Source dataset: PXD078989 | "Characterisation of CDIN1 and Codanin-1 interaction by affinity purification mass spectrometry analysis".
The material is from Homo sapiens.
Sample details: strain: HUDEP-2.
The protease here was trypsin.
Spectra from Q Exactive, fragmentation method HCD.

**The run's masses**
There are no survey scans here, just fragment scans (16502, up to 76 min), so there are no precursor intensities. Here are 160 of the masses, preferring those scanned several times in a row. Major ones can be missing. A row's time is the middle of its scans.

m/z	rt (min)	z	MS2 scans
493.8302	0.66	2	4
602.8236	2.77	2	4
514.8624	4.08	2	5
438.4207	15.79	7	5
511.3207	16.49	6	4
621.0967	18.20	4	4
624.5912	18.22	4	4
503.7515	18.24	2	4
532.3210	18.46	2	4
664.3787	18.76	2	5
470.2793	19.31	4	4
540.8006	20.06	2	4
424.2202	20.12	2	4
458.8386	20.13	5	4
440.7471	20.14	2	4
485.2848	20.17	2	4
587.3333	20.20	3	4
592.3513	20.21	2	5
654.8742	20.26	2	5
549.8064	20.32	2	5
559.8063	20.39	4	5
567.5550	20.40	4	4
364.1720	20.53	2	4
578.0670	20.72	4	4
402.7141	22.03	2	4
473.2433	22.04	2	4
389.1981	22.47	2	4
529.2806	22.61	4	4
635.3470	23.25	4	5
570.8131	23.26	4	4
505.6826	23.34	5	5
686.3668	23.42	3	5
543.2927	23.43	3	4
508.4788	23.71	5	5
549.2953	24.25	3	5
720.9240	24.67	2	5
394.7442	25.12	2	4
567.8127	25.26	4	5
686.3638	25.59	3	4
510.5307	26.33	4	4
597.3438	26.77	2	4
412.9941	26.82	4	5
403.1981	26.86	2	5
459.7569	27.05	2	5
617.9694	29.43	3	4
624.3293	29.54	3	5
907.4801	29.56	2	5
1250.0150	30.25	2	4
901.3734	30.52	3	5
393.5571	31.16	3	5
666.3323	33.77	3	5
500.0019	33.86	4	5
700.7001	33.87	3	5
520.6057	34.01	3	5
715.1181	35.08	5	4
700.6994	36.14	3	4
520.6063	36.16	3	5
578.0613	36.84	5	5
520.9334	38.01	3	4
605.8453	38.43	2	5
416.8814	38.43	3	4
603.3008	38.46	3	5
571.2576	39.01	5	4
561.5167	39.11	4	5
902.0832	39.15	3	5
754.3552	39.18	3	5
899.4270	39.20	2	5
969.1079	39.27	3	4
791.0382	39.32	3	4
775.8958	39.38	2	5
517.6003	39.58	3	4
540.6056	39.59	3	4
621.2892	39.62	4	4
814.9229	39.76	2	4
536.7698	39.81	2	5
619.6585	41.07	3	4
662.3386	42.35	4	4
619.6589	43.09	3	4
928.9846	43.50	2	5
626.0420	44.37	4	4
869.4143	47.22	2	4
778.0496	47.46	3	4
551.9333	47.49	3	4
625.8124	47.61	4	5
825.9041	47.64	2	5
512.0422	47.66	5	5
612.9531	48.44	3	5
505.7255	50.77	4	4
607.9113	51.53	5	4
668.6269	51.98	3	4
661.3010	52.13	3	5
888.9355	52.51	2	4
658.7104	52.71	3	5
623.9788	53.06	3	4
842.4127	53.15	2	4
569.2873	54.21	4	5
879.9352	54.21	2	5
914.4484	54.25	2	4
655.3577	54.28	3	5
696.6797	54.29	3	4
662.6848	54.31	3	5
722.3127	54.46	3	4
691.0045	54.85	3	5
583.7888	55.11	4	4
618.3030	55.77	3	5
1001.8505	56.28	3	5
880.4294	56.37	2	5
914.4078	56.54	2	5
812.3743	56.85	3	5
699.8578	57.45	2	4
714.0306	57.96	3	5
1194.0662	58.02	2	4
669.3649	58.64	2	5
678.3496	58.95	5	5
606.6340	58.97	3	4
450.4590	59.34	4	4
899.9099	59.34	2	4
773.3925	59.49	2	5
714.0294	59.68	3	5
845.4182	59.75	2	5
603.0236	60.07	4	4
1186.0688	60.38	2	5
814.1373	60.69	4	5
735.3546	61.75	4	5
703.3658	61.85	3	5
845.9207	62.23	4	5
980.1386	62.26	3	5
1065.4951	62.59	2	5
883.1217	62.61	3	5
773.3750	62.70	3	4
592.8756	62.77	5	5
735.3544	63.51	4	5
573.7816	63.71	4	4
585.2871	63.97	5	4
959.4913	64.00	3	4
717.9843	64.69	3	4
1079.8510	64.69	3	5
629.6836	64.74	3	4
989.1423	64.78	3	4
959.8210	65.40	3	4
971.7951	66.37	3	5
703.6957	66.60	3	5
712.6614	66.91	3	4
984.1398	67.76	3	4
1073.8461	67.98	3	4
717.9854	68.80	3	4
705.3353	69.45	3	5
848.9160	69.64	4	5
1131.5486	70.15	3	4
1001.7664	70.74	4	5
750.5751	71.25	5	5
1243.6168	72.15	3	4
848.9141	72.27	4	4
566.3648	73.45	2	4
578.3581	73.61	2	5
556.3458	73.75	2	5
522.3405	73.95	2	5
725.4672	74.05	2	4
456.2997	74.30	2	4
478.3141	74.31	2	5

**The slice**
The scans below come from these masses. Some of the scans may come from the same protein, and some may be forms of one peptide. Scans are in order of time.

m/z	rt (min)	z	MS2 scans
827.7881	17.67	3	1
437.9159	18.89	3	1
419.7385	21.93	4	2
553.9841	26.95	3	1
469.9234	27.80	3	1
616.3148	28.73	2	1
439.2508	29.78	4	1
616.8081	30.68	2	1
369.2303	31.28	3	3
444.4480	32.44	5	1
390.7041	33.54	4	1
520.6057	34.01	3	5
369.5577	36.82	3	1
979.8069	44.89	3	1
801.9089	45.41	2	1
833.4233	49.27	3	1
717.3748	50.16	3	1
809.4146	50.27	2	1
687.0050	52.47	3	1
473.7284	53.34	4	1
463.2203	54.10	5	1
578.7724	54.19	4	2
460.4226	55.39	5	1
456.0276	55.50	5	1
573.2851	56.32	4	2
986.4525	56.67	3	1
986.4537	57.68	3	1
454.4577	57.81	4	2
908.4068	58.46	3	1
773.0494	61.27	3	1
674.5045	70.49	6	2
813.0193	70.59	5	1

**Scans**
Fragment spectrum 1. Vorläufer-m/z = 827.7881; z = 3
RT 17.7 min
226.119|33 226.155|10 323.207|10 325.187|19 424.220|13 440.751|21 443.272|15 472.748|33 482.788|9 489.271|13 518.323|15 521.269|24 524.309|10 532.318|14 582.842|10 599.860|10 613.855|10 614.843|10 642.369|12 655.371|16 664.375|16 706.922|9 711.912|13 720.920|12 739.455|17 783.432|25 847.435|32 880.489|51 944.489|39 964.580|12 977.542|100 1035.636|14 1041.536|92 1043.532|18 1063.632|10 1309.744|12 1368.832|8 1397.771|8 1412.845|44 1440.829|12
Peptide: TKGRPKAPQVYTIPPPKEQM[+15.9949]AK
Certainty: 90%
Could also be: none in contention
Fragment annotation: y7 at 847.435, y7²⁺ at 424.220, y8 at 944.489, y8²⁺ at 472.748, y9 at 1041.536, y9²⁺ at 521.269, b4 at 443.272, b7 at 739.455, b9 at 964.580, b9²⁺ at 482.788, b10 at 1063.632, b10²⁺ at 532.318, b11²⁺ at 613.855, b12²⁺ at 664.375, b13 at 1440.829, b13²⁺ at 720.920, y7-CH4SO at 783.432, y8-CH4SO at 880.489, y8-CH4SO²⁺ at 440.751, y9-CH4SO at 977.542, y9-CH4SO²⁺ at 489.271, b12-H2O at 1309.744, b12-H2O²⁺ at 655.371, b13-H2O²⁺ at 711.912, a10 at 1035.636, a13 at 1412.845, int. PQ at 226.119, int. PK at 226.155, int. PPK at 323.207, int. PQV at 325.187

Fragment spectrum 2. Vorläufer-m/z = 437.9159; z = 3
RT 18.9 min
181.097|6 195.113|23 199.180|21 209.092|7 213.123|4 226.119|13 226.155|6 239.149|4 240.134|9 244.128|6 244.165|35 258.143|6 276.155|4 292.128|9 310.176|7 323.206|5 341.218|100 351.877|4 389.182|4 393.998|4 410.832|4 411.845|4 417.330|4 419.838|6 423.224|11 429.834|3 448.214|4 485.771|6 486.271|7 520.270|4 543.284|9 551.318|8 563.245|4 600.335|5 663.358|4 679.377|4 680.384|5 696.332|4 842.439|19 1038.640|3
Peptide: LIDKYQKFEK
Certainty: 99%
Could also be: none in contention
Protein: SCY1-like protein 2 (SCYL2, Q6P3W7)
Fragment annotation: y2 at 276.155, y3 at 423.224, y4 at 551.318, y5 at 679.377, y6 at 842.439, y7²⁺ at 485.771, y8²⁺ at 543.284, y2-H2O at 258.143, a2 at 199.180, y7²⁺ iso1 at 486.271

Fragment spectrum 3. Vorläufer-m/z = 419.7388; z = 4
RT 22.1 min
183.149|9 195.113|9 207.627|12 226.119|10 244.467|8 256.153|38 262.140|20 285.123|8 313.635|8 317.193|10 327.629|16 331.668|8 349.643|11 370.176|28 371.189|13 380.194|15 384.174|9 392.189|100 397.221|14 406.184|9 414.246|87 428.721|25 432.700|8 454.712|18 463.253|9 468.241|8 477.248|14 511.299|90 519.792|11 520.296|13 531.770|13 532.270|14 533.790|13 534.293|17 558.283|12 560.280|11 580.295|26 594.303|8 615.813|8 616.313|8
Peptide: M[+15.9949]RKETPPPLVPPAAR
Certainty: 99%
Could also be: none in contention
Protein: Methylosome protein WDR77 (WDR77, Q9BQA1)
Fragment annotation: y3 at 317.193, y4 at 414.246, y4²⁺ at 207.627, y5 at 511.299, y5²⁺ at 256.153, b5²⁺ at 331.668, b6²⁺ at 380.194, b7²⁺ at 428.721, b8²⁺ at 477.248, b9²⁺ at 533.790, y4-NH3 at 397.221, b6-H2O²⁺ at 371.189, b8-H2O²⁺ at 468.241, int. PP at 195.113, b9²⁺ iso1 at 534.293

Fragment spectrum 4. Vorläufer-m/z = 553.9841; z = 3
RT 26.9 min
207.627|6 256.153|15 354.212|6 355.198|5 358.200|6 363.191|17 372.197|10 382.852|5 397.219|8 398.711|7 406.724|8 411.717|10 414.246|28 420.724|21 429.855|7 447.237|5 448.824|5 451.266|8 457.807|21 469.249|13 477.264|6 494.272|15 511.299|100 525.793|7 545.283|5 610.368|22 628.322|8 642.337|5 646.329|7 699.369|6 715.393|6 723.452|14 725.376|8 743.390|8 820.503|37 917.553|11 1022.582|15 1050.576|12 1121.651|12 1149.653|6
Relative to scan 3, the neutral mass is about 16.00 Da lighter. The peaks in common include that scan's y4, y4²⁺, y5 and y5²⁺. Moved by the same mass, divided by the ion's charge: that scan's b6²⁺ to 372.197, b7²⁺ to 420.724, b8²⁺ to 469.249, b9²⁺ to 525.793.
Peptide: MRKETPPPLVPPAAR
Certainty: 99%
Could also be: none in contention
Protein: Methylosome protein WDR77 (WDR77, Q9BQA1)
Fragment annotation: y4 at 414.246, y4²⁺ at 207.627, y5 at 511.299, y5²⁺ at 256.153, y6 at 610.368, y7 at 723.452, y8 at 820.503, y9 at 917.553, b4 at 545.283, b5 at 646.329, b6 at 743.390, b6²⁺ at 372.197, b7²⁺ at 420.724, b8²⁺ at 469.249, b9 at 1050.576, b9²⁺ at 525.793, b10 at 1149.653, y4-NH3 at 397.219, y5-NH3 at 494.272, b5-H2O at 628.322, b6-H2O at 725.376, b6-H2O²⁺ at 363.191, b7-H2O²⁺ at 411.717, a6 at 715.393, a9 at 1022.582, a10 at 1121.651

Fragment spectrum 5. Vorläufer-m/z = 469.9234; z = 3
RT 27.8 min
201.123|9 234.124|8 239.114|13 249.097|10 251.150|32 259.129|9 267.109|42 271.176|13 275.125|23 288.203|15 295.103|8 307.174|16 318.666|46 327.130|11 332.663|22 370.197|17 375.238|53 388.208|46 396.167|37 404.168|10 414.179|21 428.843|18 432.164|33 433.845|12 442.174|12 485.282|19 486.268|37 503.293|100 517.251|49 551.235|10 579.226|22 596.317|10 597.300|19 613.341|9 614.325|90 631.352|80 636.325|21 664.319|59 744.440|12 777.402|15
Peptide: LHHEFLQQSLR
Certainty: 99%
Could also be: none in contention
Protein: Mediator of RNA polymerase II transcription subunit 23 (MED23, Q9ULK4)
Fragment annotation: y2 at 288.203, y3 at 375.238, y4 at 503.293, y5 at 631.352, y6 at 744.440, b2 at 251.150, b3 at 388.208, b4 at 517.251, b4²⁺ at 259.129, b5 at 664.319, b5²⁺ at 332.663, b6 at 777.402, y2-NH3 at 271.176, y4-H2O at 485.282, y4-NH3 at 486.268, y5-H2O at 613.341, y5-NH3 at 614.325, y5-H2O²⁺ at 307.174, b3-H2O at 370.197, a5 at 636.325, int. SL at 201.123, int. HE-CO at 239.114, int. HE-H2O at 249.097, int. HE at 267.109, int. HH at 275.125, int. HEF-H2O at 396.167, int. HHE at 404.168, int. HEF at 414.179, int. HHEF at 551.235

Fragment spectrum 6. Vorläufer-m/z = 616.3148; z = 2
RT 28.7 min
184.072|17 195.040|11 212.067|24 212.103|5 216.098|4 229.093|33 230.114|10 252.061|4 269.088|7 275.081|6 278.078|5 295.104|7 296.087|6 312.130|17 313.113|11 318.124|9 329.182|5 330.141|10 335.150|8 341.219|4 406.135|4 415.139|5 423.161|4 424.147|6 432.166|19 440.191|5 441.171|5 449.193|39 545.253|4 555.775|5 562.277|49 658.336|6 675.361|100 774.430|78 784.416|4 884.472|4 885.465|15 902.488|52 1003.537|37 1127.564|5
Peptide: NNTQVLINC[+57.0215]R
Certainty: 99%
Could also be: none in contention
Protein: Small nuclear ribonucleoprotein Sm D2 (SNRPD2, P62316)
Fragment annotation: y2 at 335.150, y3 at 449.193, y4 at 562.277, y5 at 675.361, y6 at 774.430, y7 at 902.488, y8 at 1003.537, b2 at 229.093, b3 at 330.141, y2-NH3 at 318.124, y3-NH3 at 432.166, y4-NH3 at 545.253, y5-NH3 at 658.336, y7-NH3 at 885.465, b2-NH3 at 212.067, b3-H2O at 312.130, b3-NH3 at 313.113, b4-H2O at 440.191, b4-NH3 at 441.171, int. TQ-H2O at 212.103, int. NT at 216.098, int. TQ at 230.114, int. NC[+57.0215] at 275.081, int. TQV at 329.182, int. QVL at 341.219

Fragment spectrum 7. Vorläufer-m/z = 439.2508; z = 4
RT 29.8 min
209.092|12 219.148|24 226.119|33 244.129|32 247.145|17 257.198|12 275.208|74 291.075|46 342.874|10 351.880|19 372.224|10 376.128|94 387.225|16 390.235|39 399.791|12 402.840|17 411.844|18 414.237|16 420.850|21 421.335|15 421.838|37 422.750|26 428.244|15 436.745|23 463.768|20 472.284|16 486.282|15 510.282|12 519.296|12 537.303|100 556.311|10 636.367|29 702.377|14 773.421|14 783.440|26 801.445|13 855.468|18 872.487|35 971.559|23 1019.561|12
Peptide: KSTKQEVAVFVFDKK
Certainty: 99%
Could also be: none in contention
Protein: SCY1-like protein 2 (SCYL2, Q6P3W7)
Fragment annotation: y2 at 275.208, y3 at 390.235, y4 at 537.303, y5 at 636.367, y6 at 783.440, b6 at 702.377, b7 at 801.445, b8 at 872.487, b8²⁺ at 436.745, b9 at 971.559, b9²⁺ at 486.282, y2-H2O at 257.198, y3-H2O at 372.224, y4-H2O at 519.296, b4-NH3 at 428.244, b5-NH3 at 556.311, b8-NH3 at 855.468, int. VF-CO at 219.148, int. DK at 244.129, int. VF at 247.145

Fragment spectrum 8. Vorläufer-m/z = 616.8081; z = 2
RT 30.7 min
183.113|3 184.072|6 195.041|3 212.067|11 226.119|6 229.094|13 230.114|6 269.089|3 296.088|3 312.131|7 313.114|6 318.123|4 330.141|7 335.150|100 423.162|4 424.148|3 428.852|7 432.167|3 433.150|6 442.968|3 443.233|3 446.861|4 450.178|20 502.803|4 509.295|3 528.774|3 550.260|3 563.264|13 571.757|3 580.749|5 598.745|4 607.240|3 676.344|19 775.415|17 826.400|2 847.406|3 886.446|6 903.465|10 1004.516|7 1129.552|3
Against scan 6, this peptide measures about 0.99 Da heavier. Recurring here: that scan's b2, b3 and y2. Moved by the same mass: scan 6's y3 to 450.178, y4 to 563.264, y5 to 676.344, y6 to 775.415, y7 to 903.465.
Peptide: NNTQVLIN[+0.9840]C[+57.0215]R
Certainty: 99%
Could also be: none in contention
Protein: Small nuclear ribonucleoprotein Sm D2 (SNRPD2, P62316)
Fragment annotation: y2 at 335.150, y3 at 450.178, y4 at 563.264, y5 at 676.344, y6 at 775.415, y7 at 903.465, y8 at 1004.516, b2 at 229.094, b3 at 330.141, y2-NH3 at 318.123, y3-H2O at 432.167, y3-NH3 at 433.150, y7-NH3 at 886.446, b2-NH3 at 212.067, b3-H2O at 312.131, b3-NH3 at 313.114, int. TQ at 230.114

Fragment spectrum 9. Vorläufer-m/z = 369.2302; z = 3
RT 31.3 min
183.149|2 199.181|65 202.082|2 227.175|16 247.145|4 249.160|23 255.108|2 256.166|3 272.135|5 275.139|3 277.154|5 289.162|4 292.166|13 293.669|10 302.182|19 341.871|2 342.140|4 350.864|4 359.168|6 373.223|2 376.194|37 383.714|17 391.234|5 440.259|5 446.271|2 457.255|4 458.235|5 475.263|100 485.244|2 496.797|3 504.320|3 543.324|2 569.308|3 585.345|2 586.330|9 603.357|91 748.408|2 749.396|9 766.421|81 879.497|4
Peptide: LLIYKVSNR
Certainty: 99%
Could also be: none in contention
Fragment annotation: y2 at 289.162, y3 at 376.194, y4 at 475.263, y5 at 603.357, y5²⁺ at 302.182, y6 at 766.421, y6²⁺ at 383.714, y7 at 879.497, y7²⁺ at 440.259, y8²⁺ at 496.797, b2 at 227.175, y2-NH3 at 272.135, y3-NH3 at 359.168, y4-H2O at 457.255, y4-NH3 at 458.235, y5-H2O at 585.345, y5-NH3 at 586.330, y5-NH3²⁺ at 293.669, y6-H2O at 748.408, y6-NH3 at 749.396, a2 at 199.181, int. SN at 202.082, int. IY-CO at 249.160, int. IY at 277.154, int. YK at 292.166, int. YKV at 391.234, int. IYKV at 504.320

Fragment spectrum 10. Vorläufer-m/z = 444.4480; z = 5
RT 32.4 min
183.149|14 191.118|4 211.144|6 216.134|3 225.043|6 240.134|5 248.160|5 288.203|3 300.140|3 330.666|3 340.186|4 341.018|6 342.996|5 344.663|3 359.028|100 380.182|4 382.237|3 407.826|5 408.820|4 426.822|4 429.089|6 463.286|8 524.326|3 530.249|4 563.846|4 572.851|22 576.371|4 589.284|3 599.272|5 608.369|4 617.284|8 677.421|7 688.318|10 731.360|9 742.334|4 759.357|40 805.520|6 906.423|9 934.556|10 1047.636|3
Peptide: C[+57.0215]RVNSAAFPAPIEKTISKTK
Certainty: 99%
Could also be: none in contention
Fragment annotation: y2 at 248.160, y4 at 463.286, y5 at 576.371, y6 at 677.421, y7 at 805.520, y8 at 934.556, y9 at 1047.636, y9²⁺ at 524.326, y10²⁺ at 572.851, y10³⁺ at 382.237, y11²⁺ at 608.369, b4 at 530.249, b5 at 617.284, b6 at 688.318, b6²⁺ at 344.663, b7 at 759.357, b7²⁺ at 380.182, b8 at 906.423, y10-H2O²⁺ at 563.846, b5-H2O at 599.272, b5-H2O²⁺ at 300.140, b7-NH3 at 742.334, a5 at 589.284, a7 at 731.360, int. PI-CO at 183.149, int. PI at 211.144, int. SK at 216.134, int. PIE at 340.186

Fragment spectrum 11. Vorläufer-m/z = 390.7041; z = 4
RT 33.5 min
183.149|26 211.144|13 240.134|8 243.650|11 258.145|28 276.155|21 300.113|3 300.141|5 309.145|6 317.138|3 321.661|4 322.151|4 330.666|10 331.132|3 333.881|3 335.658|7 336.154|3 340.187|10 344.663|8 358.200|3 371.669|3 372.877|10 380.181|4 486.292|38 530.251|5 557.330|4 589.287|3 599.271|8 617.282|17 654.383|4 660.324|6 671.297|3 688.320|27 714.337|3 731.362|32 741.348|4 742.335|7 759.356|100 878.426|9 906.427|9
Against scan 10, the neutral mass is about 658.42 Da lighter. Shared peaks include that scan's b4, b5, b6, b6²⁺, b7, b7²⁺ and b8. Shifted by that mass, divided by the ion's charge: that scan's y10²⁺ to 243.650 (y4²⁺ here).
Peptide: C[+57.0215]RVNSAAFPAPIEK
Certainty: 99%
Could also be: none in contention
Fragment annotation: y2 at 276.155, y4 at 486.292, y4²⁺ at 243.650, y5 at 557.330, y6 at 654.383, b2 at 317.138, b4 at 530.251, b5 at 617.282, b5²⁺ at 309.145, b6 at 688.320, b6²⁺ at 344.663, b7 at 759.356, b7²⁺ at 380.181, b8 at 906.427, y2-H2O at 258.145, b2-NH3 at 300.113, b5-H2O at 599.271, b5-H2O²⁺ at 300.141, b6-NH3 at 671.297, b6-H2O²⁺ at 335.658, b6-NH3²⁺ at 336.154, b7-H2O at 741.348, b7-NH3 at 742.335, b7-NH3²⁺ at 371.669, a5 at 589.287, a6 at 660.324, a7 at 731.362, a8 at 878.426, int. PI-CO at 183.149, int. PI at 211.144, int. PIE at 340.187

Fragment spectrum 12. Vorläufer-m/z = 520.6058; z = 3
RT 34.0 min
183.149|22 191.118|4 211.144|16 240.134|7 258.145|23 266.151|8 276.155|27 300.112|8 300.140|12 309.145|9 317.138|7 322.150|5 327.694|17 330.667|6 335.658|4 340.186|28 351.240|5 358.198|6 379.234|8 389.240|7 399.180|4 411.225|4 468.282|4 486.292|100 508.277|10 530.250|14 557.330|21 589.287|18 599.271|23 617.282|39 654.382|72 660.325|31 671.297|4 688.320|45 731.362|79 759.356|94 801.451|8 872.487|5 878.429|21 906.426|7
Same neutral mass as scan 11, in a different charge state and at about the same time. Shared peaks include that scan's b5²⁺, b6, b7, b8, y2, y4, y5 and y6.
Peptide: C[+57.0215]RVNSAAFPAPIEK
Certainty: 99%
Could also be: none in contention
Fragment annotation: y2 at 276.155, y3 at 389.240, y4 at 486.292, y5 at 557.330, y6 at 654.382, y6²⁺ at 327.694, y7 at 801.451, y8 at 872.487, b2 at 317.138, b4 at 530.250, b5 at 617.282, b5²⁺ at 309.145, b6 at 688.320, b7 at 759.356, b8 at 906.426, y2-H2O at 258.145, y4-H2O at 468.282, b2-NH3 at 300.112, b3-NH3 at 399.180, b5-H2O at 599.271, b5-H2O²⁺ at 300.140, b6-NH3 at 671.297, b6-H2O²⁺ at 335.658, a5 at 589.287, a6 at 660.325, a7 at 731.362, a8 at 878.429, int. PI-CO at 183.149, int. PI at 211.144, int. PAP at 266.151, int. PIE at 340.186, int. PAPI at 379.234, int. APIE at 411.225, int. PAPIE at 508.277

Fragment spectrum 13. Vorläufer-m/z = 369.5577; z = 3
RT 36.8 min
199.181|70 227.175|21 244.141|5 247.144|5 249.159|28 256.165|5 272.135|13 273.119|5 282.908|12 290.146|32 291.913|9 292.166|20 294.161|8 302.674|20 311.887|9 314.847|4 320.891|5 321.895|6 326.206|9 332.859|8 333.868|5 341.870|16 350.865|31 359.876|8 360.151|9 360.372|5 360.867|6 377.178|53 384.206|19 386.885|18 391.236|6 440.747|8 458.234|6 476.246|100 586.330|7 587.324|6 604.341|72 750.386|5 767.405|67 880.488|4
Compared with scan 9, this peptide measures about 0.98 Da heavier. Recurring here: that scan's b2. Shifted by that mass, divided by the ion's charge: scan 9's y2 to 290.146, y3 to 377.178, y4 to 476.246, y5 to 604.341, y5²⁺ to 302.674.
Peptide: LLIYKVSN[+0.9840]R
Certainty: 99%
Could also be: none in contention
Fragment annotation: y2 at 290.146, y3 at 377.178, y4 at 476.246, y5 at 604.341, y5²⁺ at 302.674, y6 at 767.405, y6²⁺ at 384.206, y7 at 880.488, y7²⁺ at 440.747, b2 at 227.175, y2-H2O at 272.135, y2-NH3 at 273.119, y3-NH3 at 360.151, y4-H2O at 458.234, y5-H2O at 586.330, y5-NH3²⁺ at 294.161, a2 at 199.181, int. YK at 292.166, int. YKV at 391.236

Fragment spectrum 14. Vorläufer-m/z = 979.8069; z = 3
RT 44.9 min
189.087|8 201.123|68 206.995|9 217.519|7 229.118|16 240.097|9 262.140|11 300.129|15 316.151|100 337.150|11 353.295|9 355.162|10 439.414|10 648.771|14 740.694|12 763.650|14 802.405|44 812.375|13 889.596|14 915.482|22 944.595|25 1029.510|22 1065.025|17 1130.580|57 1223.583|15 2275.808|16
Peptide: SLDIGNQM[+15.9949]NVSEEM[+15.9949]KVTNIGNQQIDK
Certainty: 60%
Could also be: none in contention
Protein: SCY1-like protein 2 (SCYL2, Q6P3W7), if the peptide is right
Fragment annotation: y2 at 262.140, y7 at 802.405, y8 at 915.482, y10 at 1130.580, b2 at 201.123, b3 at 316.151, int. LD at 229.118, int. GNQ at 300.129

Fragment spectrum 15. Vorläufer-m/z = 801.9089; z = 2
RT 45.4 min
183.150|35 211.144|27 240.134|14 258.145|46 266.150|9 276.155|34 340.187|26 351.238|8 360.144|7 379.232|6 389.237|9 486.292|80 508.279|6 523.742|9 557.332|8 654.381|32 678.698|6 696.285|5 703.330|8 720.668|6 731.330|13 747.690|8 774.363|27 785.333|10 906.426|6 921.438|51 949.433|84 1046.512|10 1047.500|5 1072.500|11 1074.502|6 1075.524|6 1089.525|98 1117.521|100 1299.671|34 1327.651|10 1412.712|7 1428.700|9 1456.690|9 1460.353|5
Relative to scan 12, the neutral mass is about 43.01 Da heavier. Recurring here: that scan's y2, y3, y4, y5 and y6. Moved by the same mass: scan 12's b2 to 360.144, b6 to 731.330, b8 to 949.433.
Peptide: [+43.0058]-C[+57.0215]RVNSAAFPAPIEK
Certainty: 85%
Could also be: none in contention
Fragment annotation: y2 at 276.155, y3 at 389.237, y4 at 486.292, y5 at 557.332, y6 at 654.381, b2 at 360.144, b6 at 731.330, b8 at 949.433, b9²⁺ at 523.742, b10 at 1117.521, b12 at 1327.651, b13 at 1456.690, y2-H2O at 258.145, b7-NH3 at 785.333, a6 at 703.330, a8 at 921.438, a10 at 1089.525, a13 at 1428.700, int. PI-CO at 183.150, int. PI at 211.144, int. PAP at 266.150, int. PIE at 340.187, int. PAPI at 379.232, int. PAPIE at 508.279

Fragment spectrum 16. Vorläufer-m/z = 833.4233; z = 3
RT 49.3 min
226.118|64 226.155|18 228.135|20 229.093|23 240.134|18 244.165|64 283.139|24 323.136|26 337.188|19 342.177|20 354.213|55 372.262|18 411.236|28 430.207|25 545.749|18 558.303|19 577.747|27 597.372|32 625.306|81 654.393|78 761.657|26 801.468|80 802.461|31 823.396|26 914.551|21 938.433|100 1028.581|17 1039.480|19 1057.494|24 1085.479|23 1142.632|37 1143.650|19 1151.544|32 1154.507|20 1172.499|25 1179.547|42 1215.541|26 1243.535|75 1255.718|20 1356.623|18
Peptide: [-17.0265]-QTQQRPTDM[+15.9949]SALNNLFGPQKPK
Certainty: 99%
Could also be: none in contention
Protein: SCY1-like protein 2 (SCYL2, Q6P3W7)
Fragment annotation: y2 at 244.165, y3 at 372.262, y5 at 597.372, y6 at 654.393, y7 at 801.468, y8 at 914.551, y9 at 1028.581, y10 at 1142.632, y11 at 1255.718, b5 at 625.306, b7 at 823.396, b8 at 938.433, b9 at 1085.479, b10 at 1172.499, b11 at 1243.535, b12 at 1356.623, y2-H2O at 226.155, b3-H2O at 323.136, b10-H2O²⁺ at 577.747, b11-CH4SO at 1179.547, a11 at 1215.541, int. PQ at 226.118, int. LN at 228.135, int. NN at 229.093, int. GPQ at 283.139, int. LNN at 342.177, int. PQK at 354.213, int. GPQK at 411.236, int. FGPQ at 430.207

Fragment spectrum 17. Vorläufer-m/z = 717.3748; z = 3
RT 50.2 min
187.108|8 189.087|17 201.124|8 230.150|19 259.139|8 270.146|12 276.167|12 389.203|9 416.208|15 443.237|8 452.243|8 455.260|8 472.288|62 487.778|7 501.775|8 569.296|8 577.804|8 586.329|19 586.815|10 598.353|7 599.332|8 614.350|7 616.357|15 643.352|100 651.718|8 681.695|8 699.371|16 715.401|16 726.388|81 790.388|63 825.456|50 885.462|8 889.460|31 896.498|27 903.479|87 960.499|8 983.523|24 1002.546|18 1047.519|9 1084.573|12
Peptide: STVTKVTADVTSAVM[+15.9949]GNPVTR
Certainty: 99%
Could also be: none in contention
Protein: SCY1-like protein 2 (SCYL2, Q6P3W7)
Fragment annotation: y2 at 276.167, y4 at 472.288, y5 at 586.329, y6 at 643.352, y7 at 790.388, y8 at 889.460, y9 at 960.499, y10 at 1047.519, b2 at 189.087, b4 at 389.203, b9 at 903.479, b9²⁺ at 452.243, b10 at 1002.546, b10²⁺ at 501.775, y2-NH3 at 259.139, y4-NH3 at 455.260, y7-CH4SO at 726.388, y8-CH4SO at 825.456, y9-CH4SO at 896.498, y10-CH4SO at 983.523, y11-CH4SO at 1084.573, b3-H2O at 270.146, b6-H2O at 598.353, b9-H2O at 885.462, b9-H2O²⁺ at 443.237, b12-H2O²⁺ at 586.815, int. TV at 201.124, int. TK at 230.150

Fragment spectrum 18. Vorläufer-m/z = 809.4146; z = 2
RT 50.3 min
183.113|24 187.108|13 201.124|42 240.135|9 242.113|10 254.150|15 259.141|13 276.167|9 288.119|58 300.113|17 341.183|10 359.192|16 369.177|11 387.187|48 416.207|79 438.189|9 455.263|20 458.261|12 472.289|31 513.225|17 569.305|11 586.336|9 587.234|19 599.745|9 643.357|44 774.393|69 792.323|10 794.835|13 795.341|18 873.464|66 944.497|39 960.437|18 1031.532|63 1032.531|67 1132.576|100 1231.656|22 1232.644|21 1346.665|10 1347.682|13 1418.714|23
Compared with scan 17, the neutral mass is about 532.29 Da lighter. The peaks in common include scan 17's y2, y4, y5 and y6.
Peptide: VTADVTSAVMGNPVTR
Certainty: 99%
Could also be: none in contention
Protein: SCY1-like protein 2 (SCYL2, Q6P3W7)
Fragment annotation: y2 at 276.167, y4 at 472.289, y5 at 586.336, y6 at 643.357, y7 at 774.393, y8 at 873.464, y9 at 944.497, y10 at 1031.532, y11 at 1132.576, y12 at 1231.656, y13 at 1346.665, b2 at 201.124, b4 at 387.187, y2-NH3 at 259.141, y4-NH3 at 455.263, y5-NH3 at 569.305, b2-H2O at 183.113, b3-H2O at 254.150, b4-H2O at 369.177, a4 at 359.192, int. TAD at 288.119, y10 iso1 at 1032.531

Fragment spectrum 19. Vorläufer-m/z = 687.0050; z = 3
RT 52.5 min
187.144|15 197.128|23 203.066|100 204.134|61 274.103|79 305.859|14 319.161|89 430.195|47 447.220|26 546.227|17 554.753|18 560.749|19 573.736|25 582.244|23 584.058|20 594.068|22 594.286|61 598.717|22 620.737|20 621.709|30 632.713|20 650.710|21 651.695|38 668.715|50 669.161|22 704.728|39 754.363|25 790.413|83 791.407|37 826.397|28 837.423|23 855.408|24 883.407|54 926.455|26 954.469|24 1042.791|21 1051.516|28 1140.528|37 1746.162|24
Peptide: SDAIGPREQWEPVFQN[+0.9840]GK
Certainty: 98%
Could also be: none in contention
Protein: Protein FRG1 (FRG1, Q14331)
Fragment annotation: y2 at 204.134, y3 at 319.161, y4 at 447.220, y5 at 594.286, y7 at 790.413, b2 at 203.066, b3 at 274.103, b8 at 826.397, b9 at 954.469, b10 at 1140.528, y4-NH3 at 430.195, int. PV at 197.128

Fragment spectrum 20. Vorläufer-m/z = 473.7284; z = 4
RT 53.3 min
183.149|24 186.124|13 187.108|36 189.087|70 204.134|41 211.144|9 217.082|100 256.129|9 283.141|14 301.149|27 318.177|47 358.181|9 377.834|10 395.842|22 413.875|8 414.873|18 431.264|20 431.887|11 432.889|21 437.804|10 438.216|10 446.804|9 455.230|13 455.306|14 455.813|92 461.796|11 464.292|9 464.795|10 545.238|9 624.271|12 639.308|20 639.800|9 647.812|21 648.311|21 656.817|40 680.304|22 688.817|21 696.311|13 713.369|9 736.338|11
Peptide: SVSELPIMHQDWLNGK with a potassium ion in place of a proton (+37.956 Da); the site is not settled
Certainty: 40%
Could also be: none in contention
Fragment annotation: y2 at 204.134, y3 at 318.177, y4 at 431.264, y11²⁺ at 688.817, b2 at 187.108, y2-H2O at 186.124, y3-NH3 at 301.149, y11-NH3²⁺ at 680.304, y12-H2O²⁺ at 736.338, b3-H2O at 256.129

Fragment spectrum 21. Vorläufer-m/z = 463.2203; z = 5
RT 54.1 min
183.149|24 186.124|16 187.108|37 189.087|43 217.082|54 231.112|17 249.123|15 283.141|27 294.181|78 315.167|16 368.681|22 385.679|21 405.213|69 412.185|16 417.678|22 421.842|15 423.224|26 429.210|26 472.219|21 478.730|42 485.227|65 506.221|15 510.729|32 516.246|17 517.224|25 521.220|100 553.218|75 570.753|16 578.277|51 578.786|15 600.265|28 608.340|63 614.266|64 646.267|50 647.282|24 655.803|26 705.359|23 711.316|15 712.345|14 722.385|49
Peptide: SVSELPIM[+15.9949]HQDWLNGKEFK and a calcium ion in place of two protons (+37.947 Da), position not fixed by the fragments
Certainty: 35%
Could also be: none in contention
Fragment annotation: y2 at 294.181, y3 at 423.224, y5 at 608.340, y6 at 722.385, b2 at 187.108, b11²⁺ at 646.267, y3-H2O at 405.213, y6-NH3 at 705.359, y11-H2O²⁺ at 711.316, int. GKE at 315.167, int. NGKE at 429.210

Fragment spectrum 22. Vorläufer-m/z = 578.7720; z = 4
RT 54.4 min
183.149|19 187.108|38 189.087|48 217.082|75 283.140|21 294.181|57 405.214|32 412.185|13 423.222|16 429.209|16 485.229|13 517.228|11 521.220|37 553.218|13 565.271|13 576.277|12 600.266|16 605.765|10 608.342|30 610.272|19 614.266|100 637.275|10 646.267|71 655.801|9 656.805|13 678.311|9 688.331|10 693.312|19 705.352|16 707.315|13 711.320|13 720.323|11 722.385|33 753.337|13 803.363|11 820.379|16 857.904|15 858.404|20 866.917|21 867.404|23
Peptide: SVSELPIM[+15.9949]HQDWLNGKEFK with a calcium ion in place of two protons (+37.947 Da); the site is not settled
Certainty: 40%
Could also be: none in contention
Fragment annotation: y2 at 294.181, y3 at 423.222, y5 at 608.342, y6 at 722.385, y11²⁺ at 720.323, b2 at 187.108, b11²⁺ at 646.267, y3-H2O at 405.214, y6-NH3 at 705.352, y11-H2O²⁺ at 711.320, int. NGKE at 429.209

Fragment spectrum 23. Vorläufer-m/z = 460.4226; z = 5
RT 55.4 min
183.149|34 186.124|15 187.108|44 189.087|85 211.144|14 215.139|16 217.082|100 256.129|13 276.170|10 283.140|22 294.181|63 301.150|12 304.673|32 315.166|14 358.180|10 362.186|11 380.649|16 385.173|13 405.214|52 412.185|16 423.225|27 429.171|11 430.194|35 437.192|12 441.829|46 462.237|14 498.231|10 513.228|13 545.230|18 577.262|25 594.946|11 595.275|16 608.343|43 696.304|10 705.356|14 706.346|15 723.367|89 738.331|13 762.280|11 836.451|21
Peptide: SVSELPIM[+15.9949]HQDWLNGKEFK plus an aluminium ion in place of three protons (+23.958 Da), site not determined
Certainty: 35%
Could also be: none in contention
Fragment annotation: y2 at 294.181, y3 at 423.225, y5 at 608.343, y5²⁺ at 304.673, y14³⁺ at 594.946, b2 at 187.108, y2-H2O at 276.170, y3-H2O at 405.214, y6-NH3 at 705.356, b3-H2O at 256.129, b4-H2O at 385.173, int. GKE at 315.166, int. PIM[+15.9949] at 358.180, int. GKEF at 462.237, int. PIM[+15.9949]HQD[+23.9581] at 762.280

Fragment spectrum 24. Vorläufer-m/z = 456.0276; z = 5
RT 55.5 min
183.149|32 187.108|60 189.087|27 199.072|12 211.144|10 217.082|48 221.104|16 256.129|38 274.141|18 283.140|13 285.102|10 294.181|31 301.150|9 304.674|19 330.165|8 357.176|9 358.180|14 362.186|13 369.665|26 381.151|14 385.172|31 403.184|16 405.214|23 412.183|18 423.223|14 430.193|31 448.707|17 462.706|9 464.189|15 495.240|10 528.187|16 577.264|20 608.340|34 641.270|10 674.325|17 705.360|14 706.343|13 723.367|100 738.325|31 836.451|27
Peptide: SVSELPIM[+15.9949]HQDWLN[+0.9840]GKEFK as its M+1 isotope
Certainty: 85%
Could also be: none in contention
Fragment annotation: y2 at 294.181, y3 at 423.223, y5 at 608.340, y5²⁺ at 304.674, y6 at 723.367, y6²⁺ at 362.186, y7 at 836.451, b2 at 187.108, b3 at 274.141, b4 at 403.184, y3-H2O at 405.214, y6-H2O at 705.360, y6-NH3 at 706.343, b3-H2O at 256.129, b4-H2O at 385.172, int. LP-CO at 183.149, int. SE-CO at 189.087, int. SE-H2O at 199.072, int. LP at 211.144, int. SE at 217.082, int. M[+15.9949]H at 285.102, int. N[+0.9840]GK at 301.150, int. SEL at 330.165, int. PIM[+15.9949] at 358.180, int. HQD at 381.151, int. N[+0.9840]GKE at 430.193, int. PIM[+15.9949]H at 495.240, int. M[+15.9949]HQD at 528.187, int. PIM[+15.9949]HQD at 738.325

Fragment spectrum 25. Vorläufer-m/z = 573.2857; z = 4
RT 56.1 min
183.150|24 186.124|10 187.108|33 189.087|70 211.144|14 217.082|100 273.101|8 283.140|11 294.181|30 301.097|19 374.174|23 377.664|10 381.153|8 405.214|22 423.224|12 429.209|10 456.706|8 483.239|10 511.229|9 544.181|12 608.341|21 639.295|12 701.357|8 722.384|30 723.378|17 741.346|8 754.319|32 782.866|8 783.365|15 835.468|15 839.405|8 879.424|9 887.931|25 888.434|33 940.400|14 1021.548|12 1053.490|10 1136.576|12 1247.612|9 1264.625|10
Peptide: SVSELPIM[+31.9898]HQDWLNGKEFK
Certainty: 90%
Could also be: none in contention
Fragment annotation: y2 at 294.181, y3 at 423.224, y5 at 608.341, y6 at 722.384, y7 at 835.468, y8 at 1021.548, y9 at 1136.576, y10 at 1264.625, y11²⁺ at 701.357, y12²⁺ at 782.866, y13²⁺ at 839.405, y14²⁺ at 887.931, b2 at 187.108, y3-H2O at 405.214, y10-NH3 at 1247.612, y14-NH3²⁺ at 879.424, int. PIM[+31.9898] at 374.174, int. HQD at 381.153, int. NGKE at 429.209, int. M[+31.9898]HQD at 544.181, int. PIM[+31.9898]HQ at 639.295, int. PIM[+31.9898]HQD at 754.319, y12²⁺ iso1 at 783.365, y14²⁺ iso1 at 888.434

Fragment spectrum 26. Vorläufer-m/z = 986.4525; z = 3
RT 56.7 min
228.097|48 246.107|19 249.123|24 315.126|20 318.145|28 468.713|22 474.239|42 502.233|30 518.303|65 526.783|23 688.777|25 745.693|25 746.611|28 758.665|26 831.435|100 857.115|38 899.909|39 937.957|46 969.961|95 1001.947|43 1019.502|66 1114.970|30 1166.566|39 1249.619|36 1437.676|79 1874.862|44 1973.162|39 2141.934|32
Peptide: SSASSTFTSVPSM[+15.9949]GIGM[+15.9949]MFSTPTDNTKR
Certainty: 30%
Could also be: SSASSTFTSVPSM[+15.9949]GIGMM[+15.9949]FSTPTDNTKR (confidence 15%); SSASSTFTSVPSMGIGM[+15.9949]M[+15.9949]FSTPTDNTKR (confidence 15%)
Positional isomers that this scan does not fully resolve.
Protein: SCY1-like protein 2 (SCYL2, Q6P3W7), if the peptide is right
Fragment annotation, taking the likeliest candidate: y4 at 518.303, y7 at 831.435, y9 at 1019.502, y10 at 1166.566, y18²⁺ at 1001.947, b3 at 246.107, y13-CH4SO at 1437.676, b3-H2O at 228.097, b4-H2O at 315.126, int. M[+15.9949]GI at 318.145, int. PSM[+15.9949]GI at 502.233

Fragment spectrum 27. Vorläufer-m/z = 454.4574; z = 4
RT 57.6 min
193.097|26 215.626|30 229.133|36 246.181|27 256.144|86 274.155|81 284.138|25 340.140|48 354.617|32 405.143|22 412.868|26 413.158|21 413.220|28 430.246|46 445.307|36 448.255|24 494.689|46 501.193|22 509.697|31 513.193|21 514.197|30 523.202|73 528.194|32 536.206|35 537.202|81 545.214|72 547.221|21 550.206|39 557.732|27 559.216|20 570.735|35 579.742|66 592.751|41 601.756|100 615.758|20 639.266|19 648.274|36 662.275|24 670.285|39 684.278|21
Peptide: no confident match

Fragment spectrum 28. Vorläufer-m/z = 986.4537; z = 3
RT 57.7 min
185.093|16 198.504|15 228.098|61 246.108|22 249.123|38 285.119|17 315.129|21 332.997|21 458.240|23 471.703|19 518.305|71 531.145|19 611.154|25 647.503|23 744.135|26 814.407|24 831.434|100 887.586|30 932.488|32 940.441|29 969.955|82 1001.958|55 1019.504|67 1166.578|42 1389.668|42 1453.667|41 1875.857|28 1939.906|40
Peptide: SSASSTFTSVPSM[+15.9949]GIGM[+15.9949]MFSTPTDNTKR
Certainty: 50%
Could also be: SSASSTFTSVPSM[+15.9949]GIGMM[+15.9949]FSTPTDNTKR (confidence 20%); SSASSTFTSVPSMGIGM[+15.9949]M[+15.9949]FSTPTDNTKR (confidence 20%)
Positional isomers that this scan does not fully resolve.
Protein: SCY1-like protein 2 (SCYL2, Q6P3W7)
Fragment annotation, taking the likeliest candidate: y4 at 518.305, y7 at 831.434, y8 at 932.488, y9 at 1019.504, y10 at 1166.578, y18²⁺ at 1001.958, b3 at 246.108, y7-NH3 at 814.407, y18-CH4SO²⁺ at 969.955, b3-H2O at 228.098, b4-H2O at 315.129, int. PS at 185.093, int. TF at 249.123

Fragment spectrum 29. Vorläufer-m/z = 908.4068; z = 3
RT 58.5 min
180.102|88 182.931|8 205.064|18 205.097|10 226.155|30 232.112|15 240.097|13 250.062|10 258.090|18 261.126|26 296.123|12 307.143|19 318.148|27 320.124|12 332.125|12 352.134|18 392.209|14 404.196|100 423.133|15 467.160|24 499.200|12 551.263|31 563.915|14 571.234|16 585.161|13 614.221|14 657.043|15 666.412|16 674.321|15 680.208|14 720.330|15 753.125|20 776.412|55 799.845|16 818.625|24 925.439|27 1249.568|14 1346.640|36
Peptide: IM[+15.9949]GFDFC[+57.0215]VSSTNPSEQEPKFPC[+57.0215]K as its M+2 isotope
Certainty: 85%
Could also be: none in contention
Protein: SCY1-like protein 2 (SCYL2, Q6P3W7)
Fragment annotation: y2 at 307.143, y3 at 404.196, y4 at 551.263, y6 at 776.412, y11 at 1346.640, b2 at 261.126, b3 at 318.148, int. GFD at 320.124, int. M[+15.9949]GF at 352.134, int. DFC[+57.0215] at 423.133, int. M[+15.9949]GFD at 467.160, int. PSEQE at 571.234

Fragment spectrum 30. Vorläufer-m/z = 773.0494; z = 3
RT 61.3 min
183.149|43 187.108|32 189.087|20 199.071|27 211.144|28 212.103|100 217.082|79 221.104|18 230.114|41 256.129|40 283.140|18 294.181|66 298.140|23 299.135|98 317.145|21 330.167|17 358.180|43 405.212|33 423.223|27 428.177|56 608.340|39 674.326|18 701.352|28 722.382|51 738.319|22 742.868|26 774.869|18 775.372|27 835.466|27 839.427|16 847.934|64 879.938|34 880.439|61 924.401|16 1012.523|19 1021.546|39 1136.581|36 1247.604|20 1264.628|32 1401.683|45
Compared with scan 25, this peptide measures about 27.01 Da heavier. Recurring here: scan 25's y3, y5, y6, y7, y8, y9, y10 and y11²⁺.
Peptide: [+43.0058]-SVSELPIM[+15.9949]HQDWLNGKEFK
Certainty: 90%
Could also be: none in contention
Fragment annotation: y2 at 294.181, y3 at 423.223, y5 at 608.340, y6 at 722.382, y7 at 835.466, y8 at 1021.546, y9 at 1136.581, y10 at 1264.628, y11 at 1401.683, y11²⁺ at 701.352, y12²⁺ at 774.869, y14²⁺ at 879.938, b2 at 230.114, b3 at 317.145, y3-H2O at 405.212, y10-NH3 at 1247.604, y12-CH4SO²⁺ at 742.868, y14-CH4SO²⁺ at 847.934, b2-H2O at 212.103, b3-H2O at 299.135, b4-H2O at 428.177, int. LP-CO at 183.149, int. VS at 187.108, int. SE-CO at 189.087, int. SE-H2O at 199.071, int. LP at 211.144, int. SE at 217.082, int. SEL at 330.167, int. PIM[+15.9949] at 358.180, int. PIM[+15.9949]HQD at 738.319, y12²⁺ iso1 at 775.372, y14²⁺ iso1 at 880.439

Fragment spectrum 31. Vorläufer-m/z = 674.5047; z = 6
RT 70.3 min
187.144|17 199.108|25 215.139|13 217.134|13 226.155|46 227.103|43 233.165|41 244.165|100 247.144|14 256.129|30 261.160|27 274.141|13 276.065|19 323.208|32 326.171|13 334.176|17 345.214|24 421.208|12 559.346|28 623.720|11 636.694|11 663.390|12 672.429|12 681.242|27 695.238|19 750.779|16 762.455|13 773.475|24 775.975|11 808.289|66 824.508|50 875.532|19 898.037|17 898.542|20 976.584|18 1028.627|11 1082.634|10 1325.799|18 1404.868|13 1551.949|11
Peptide: DC[+57.0215]GC[+57.0215]KPC[+57.0215]IC[+57.0215]TVPEVSSVFIFPPKPKDVLTITLTPK and a calcium ion in place of two protons (+37.947 Da), position not fixed by the fragments
Certainty: 40%
Could also be: none in contention
Fragment annotation: y2 at 244.165, y3 at 345.214, y5 at 559.346, y6 at 672.429, y7 at 773.475, y12 at 1325.799, y14²⁺ at 775.975, y15²⁺ at 824.508, y16²⁺ at 898.037, b2 at 276.065, b13²⁺ at 808.289, y2-H2O at 226.155, y10-H2O at 1082.634, int. LT-CO at 187.144, int. TP at 199.108, int. LT at 215.139, int. FI-CO at 233.165, int. VF at 247.144, int. VSS-H2O at 256.129, int. FI at 261.160, int. VSS at 274.141, int. PPK at 323.208, int. SVF at 334.176, int. SSVF at 421.208, y16²⁺ iso1 at 898.542

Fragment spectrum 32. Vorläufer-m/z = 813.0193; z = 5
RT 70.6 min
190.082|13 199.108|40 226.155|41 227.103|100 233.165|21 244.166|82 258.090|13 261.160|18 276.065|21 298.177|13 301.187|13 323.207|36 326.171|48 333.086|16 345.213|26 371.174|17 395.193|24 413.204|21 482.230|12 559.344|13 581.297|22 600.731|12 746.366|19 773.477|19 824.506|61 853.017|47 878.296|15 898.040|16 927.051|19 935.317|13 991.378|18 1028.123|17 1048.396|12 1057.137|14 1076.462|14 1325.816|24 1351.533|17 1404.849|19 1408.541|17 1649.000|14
Peptide: DC[+57.0215]GC[+57.0215]K[+57.0215]PC[+57.0215]IC[+57.0215]TVPEVSSVFIFPPKPKDVLTITLTPK
Certainty: 25%
Could also be: [+57.0215]-DC[+57.0215]GC[+57.0215]KPC[+57.0215]IC[+57.0215]TVPEVSSVFIFPPKPKDVLTITLTPK (confidence 5%)
Positional isomers that this scan does not fully resolve.
Fragment annotation, taking the likeliest candidate: y2 at 244.166, y3 at 345.213, y5 at 559.344, y7 at 773.477, y15²⁺ at 824.506, y16²⁺ at 898.040, y18²⁺ at 1028.123, b2 at 276.065, b3 at 333.086, b7 at 935.317, b8 at 1048.396, b11 at 1408.541, y2-H2O at 226.155, int. TVP at 298.177, int. PPK at 323.207, int. VPE at 326.171, int. PC[+57.0215]I at 371.174, int. PEVS at 413.204

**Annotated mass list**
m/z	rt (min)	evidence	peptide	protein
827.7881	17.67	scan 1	TKGRPKAPQVYTIPPPKEQM[+15.9949]AK	-
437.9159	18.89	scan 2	LIDKYQKFEK	SCYL2
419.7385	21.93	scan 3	M[+15.9949]RKETPPPLVPPAAR	WDR77
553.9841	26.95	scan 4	MRKETPPPLVPPAAR	WDR77
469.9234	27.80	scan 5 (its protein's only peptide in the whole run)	LHHEFLQQSLR	MED23 (rests on one peptide)
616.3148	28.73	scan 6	NNTQVLINC[+57.0215]R	SNRPD2
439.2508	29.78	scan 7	KSTKQEVAVFVFDKK	SCYL2
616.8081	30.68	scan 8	NNTQVLIN[+0.9840]C[+57.0215]R	SNRPD2
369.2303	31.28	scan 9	LLIYKVSNR	-
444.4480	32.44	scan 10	C[+57.0215]RVNSAAFPAPIEKTISKTK	-
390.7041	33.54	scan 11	C[+57.0215]RVNSAAFPAPIEK	-
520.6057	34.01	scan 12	C[+57.0215]RVNSAAFPAPIEK	-
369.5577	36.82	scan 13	LLIYKVSN[+0.9840]R	-
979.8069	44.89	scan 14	SLDIGNQM[+15.9949]NVSEEM[+15.9949]KVTNIGNQQIDK (uncertain)	SCYL2, if the peptide is right
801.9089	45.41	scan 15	[+43.0058]-C[+57.0215]RVNSAAFPAPIEK	-
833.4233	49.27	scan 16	[-17.0265]-QTQQRPTDM[+15.9949]SALNNLFGPQKPK	SCYL2
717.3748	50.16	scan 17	STVTKVTADVTSAVM[+15.9949]GNPVTR	SCYL2
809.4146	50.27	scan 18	VTADVTSAVMGNPVTR	SCYL2
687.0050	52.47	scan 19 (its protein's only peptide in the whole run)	SDAIGPREQWEPVFQN[+0.9840]GK	FRG1 (rests on one peptide)
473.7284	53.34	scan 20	SVSELPIMHQDWLNGK, carrying a potassium ion in place of a proton (+37.956 Da) at an undetermined site (only a guess)	-
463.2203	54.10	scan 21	SVSELPIM[+15.9949]HQDWLNGKEFK plus a calcium ion in place of two protons (+37.947 Da), site not determined (only a guess)	-
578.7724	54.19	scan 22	SVSELPIM[+15.9949]HQDWLNGKEFK with a calcium ion in place of two protons (+37.947 Da); the site is not settled (only a guess)	-
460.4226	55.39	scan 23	SVSELPIM[+15.9949]HQDWLNGKEFK, carrying an aluminium ion in place of three protons (+23.958 Da) at an undetermined site (only a guess)	-
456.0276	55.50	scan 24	SVSELPIM[+15.9949]HQDWLN[+0.9840]GKEFK as its M+1 isotope	-
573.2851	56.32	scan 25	SVSELPIM[+31.9898]HQDWLNGKEFK	-
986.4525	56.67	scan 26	SSASSTFTSVPSM[+15.9949]GIGM[+15.9949]MFSTPTDNTKR (only a guess)	SCYL2, if the peptide is right
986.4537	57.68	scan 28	SSASSTFTSVPSM[+15.9949]GIGM[+15.9949]MFSTPTDNTKR (site uncertain)	SCYL2
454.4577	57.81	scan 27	unknown	-
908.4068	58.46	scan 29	IM[+15.9949]GFDFC[+57.0215]VSSTNPSEQEPKFPC[+57.0215]K as its M+2 isotope	SCYL2
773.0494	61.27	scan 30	[+43.0058]-SVSELPIM[+15.9949]HQDWLNGKEFK	-
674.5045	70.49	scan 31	DC[+57.0215]GC[+57.0215]KPC[+57.0215]IC[+57.0215]TVPEVSSVFIFPPKPKDVLTITLTPK and a calcium ion in place of two protons (+37.947 Da), position not fixed by the fragments (only a guess)	-
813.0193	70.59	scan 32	DC[+57.0215]GC[+57.0215]K[+57.0215]PC[+57.0215]IC[+57.0215]TVPEVSSVFIFPPKPKDVLTITLTPK (only a guess)	-

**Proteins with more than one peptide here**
- Scans 2, 7, 16, 17, 18, 28 and 29: 7 peptides of SCY1-like protein 2 (SCYL2, Q6P3W7). These scans cover residues 10-30, 55-79, 194-216, 740-767 and 829-850 of its 929 residues. Scans 14 and 26 may belong here too.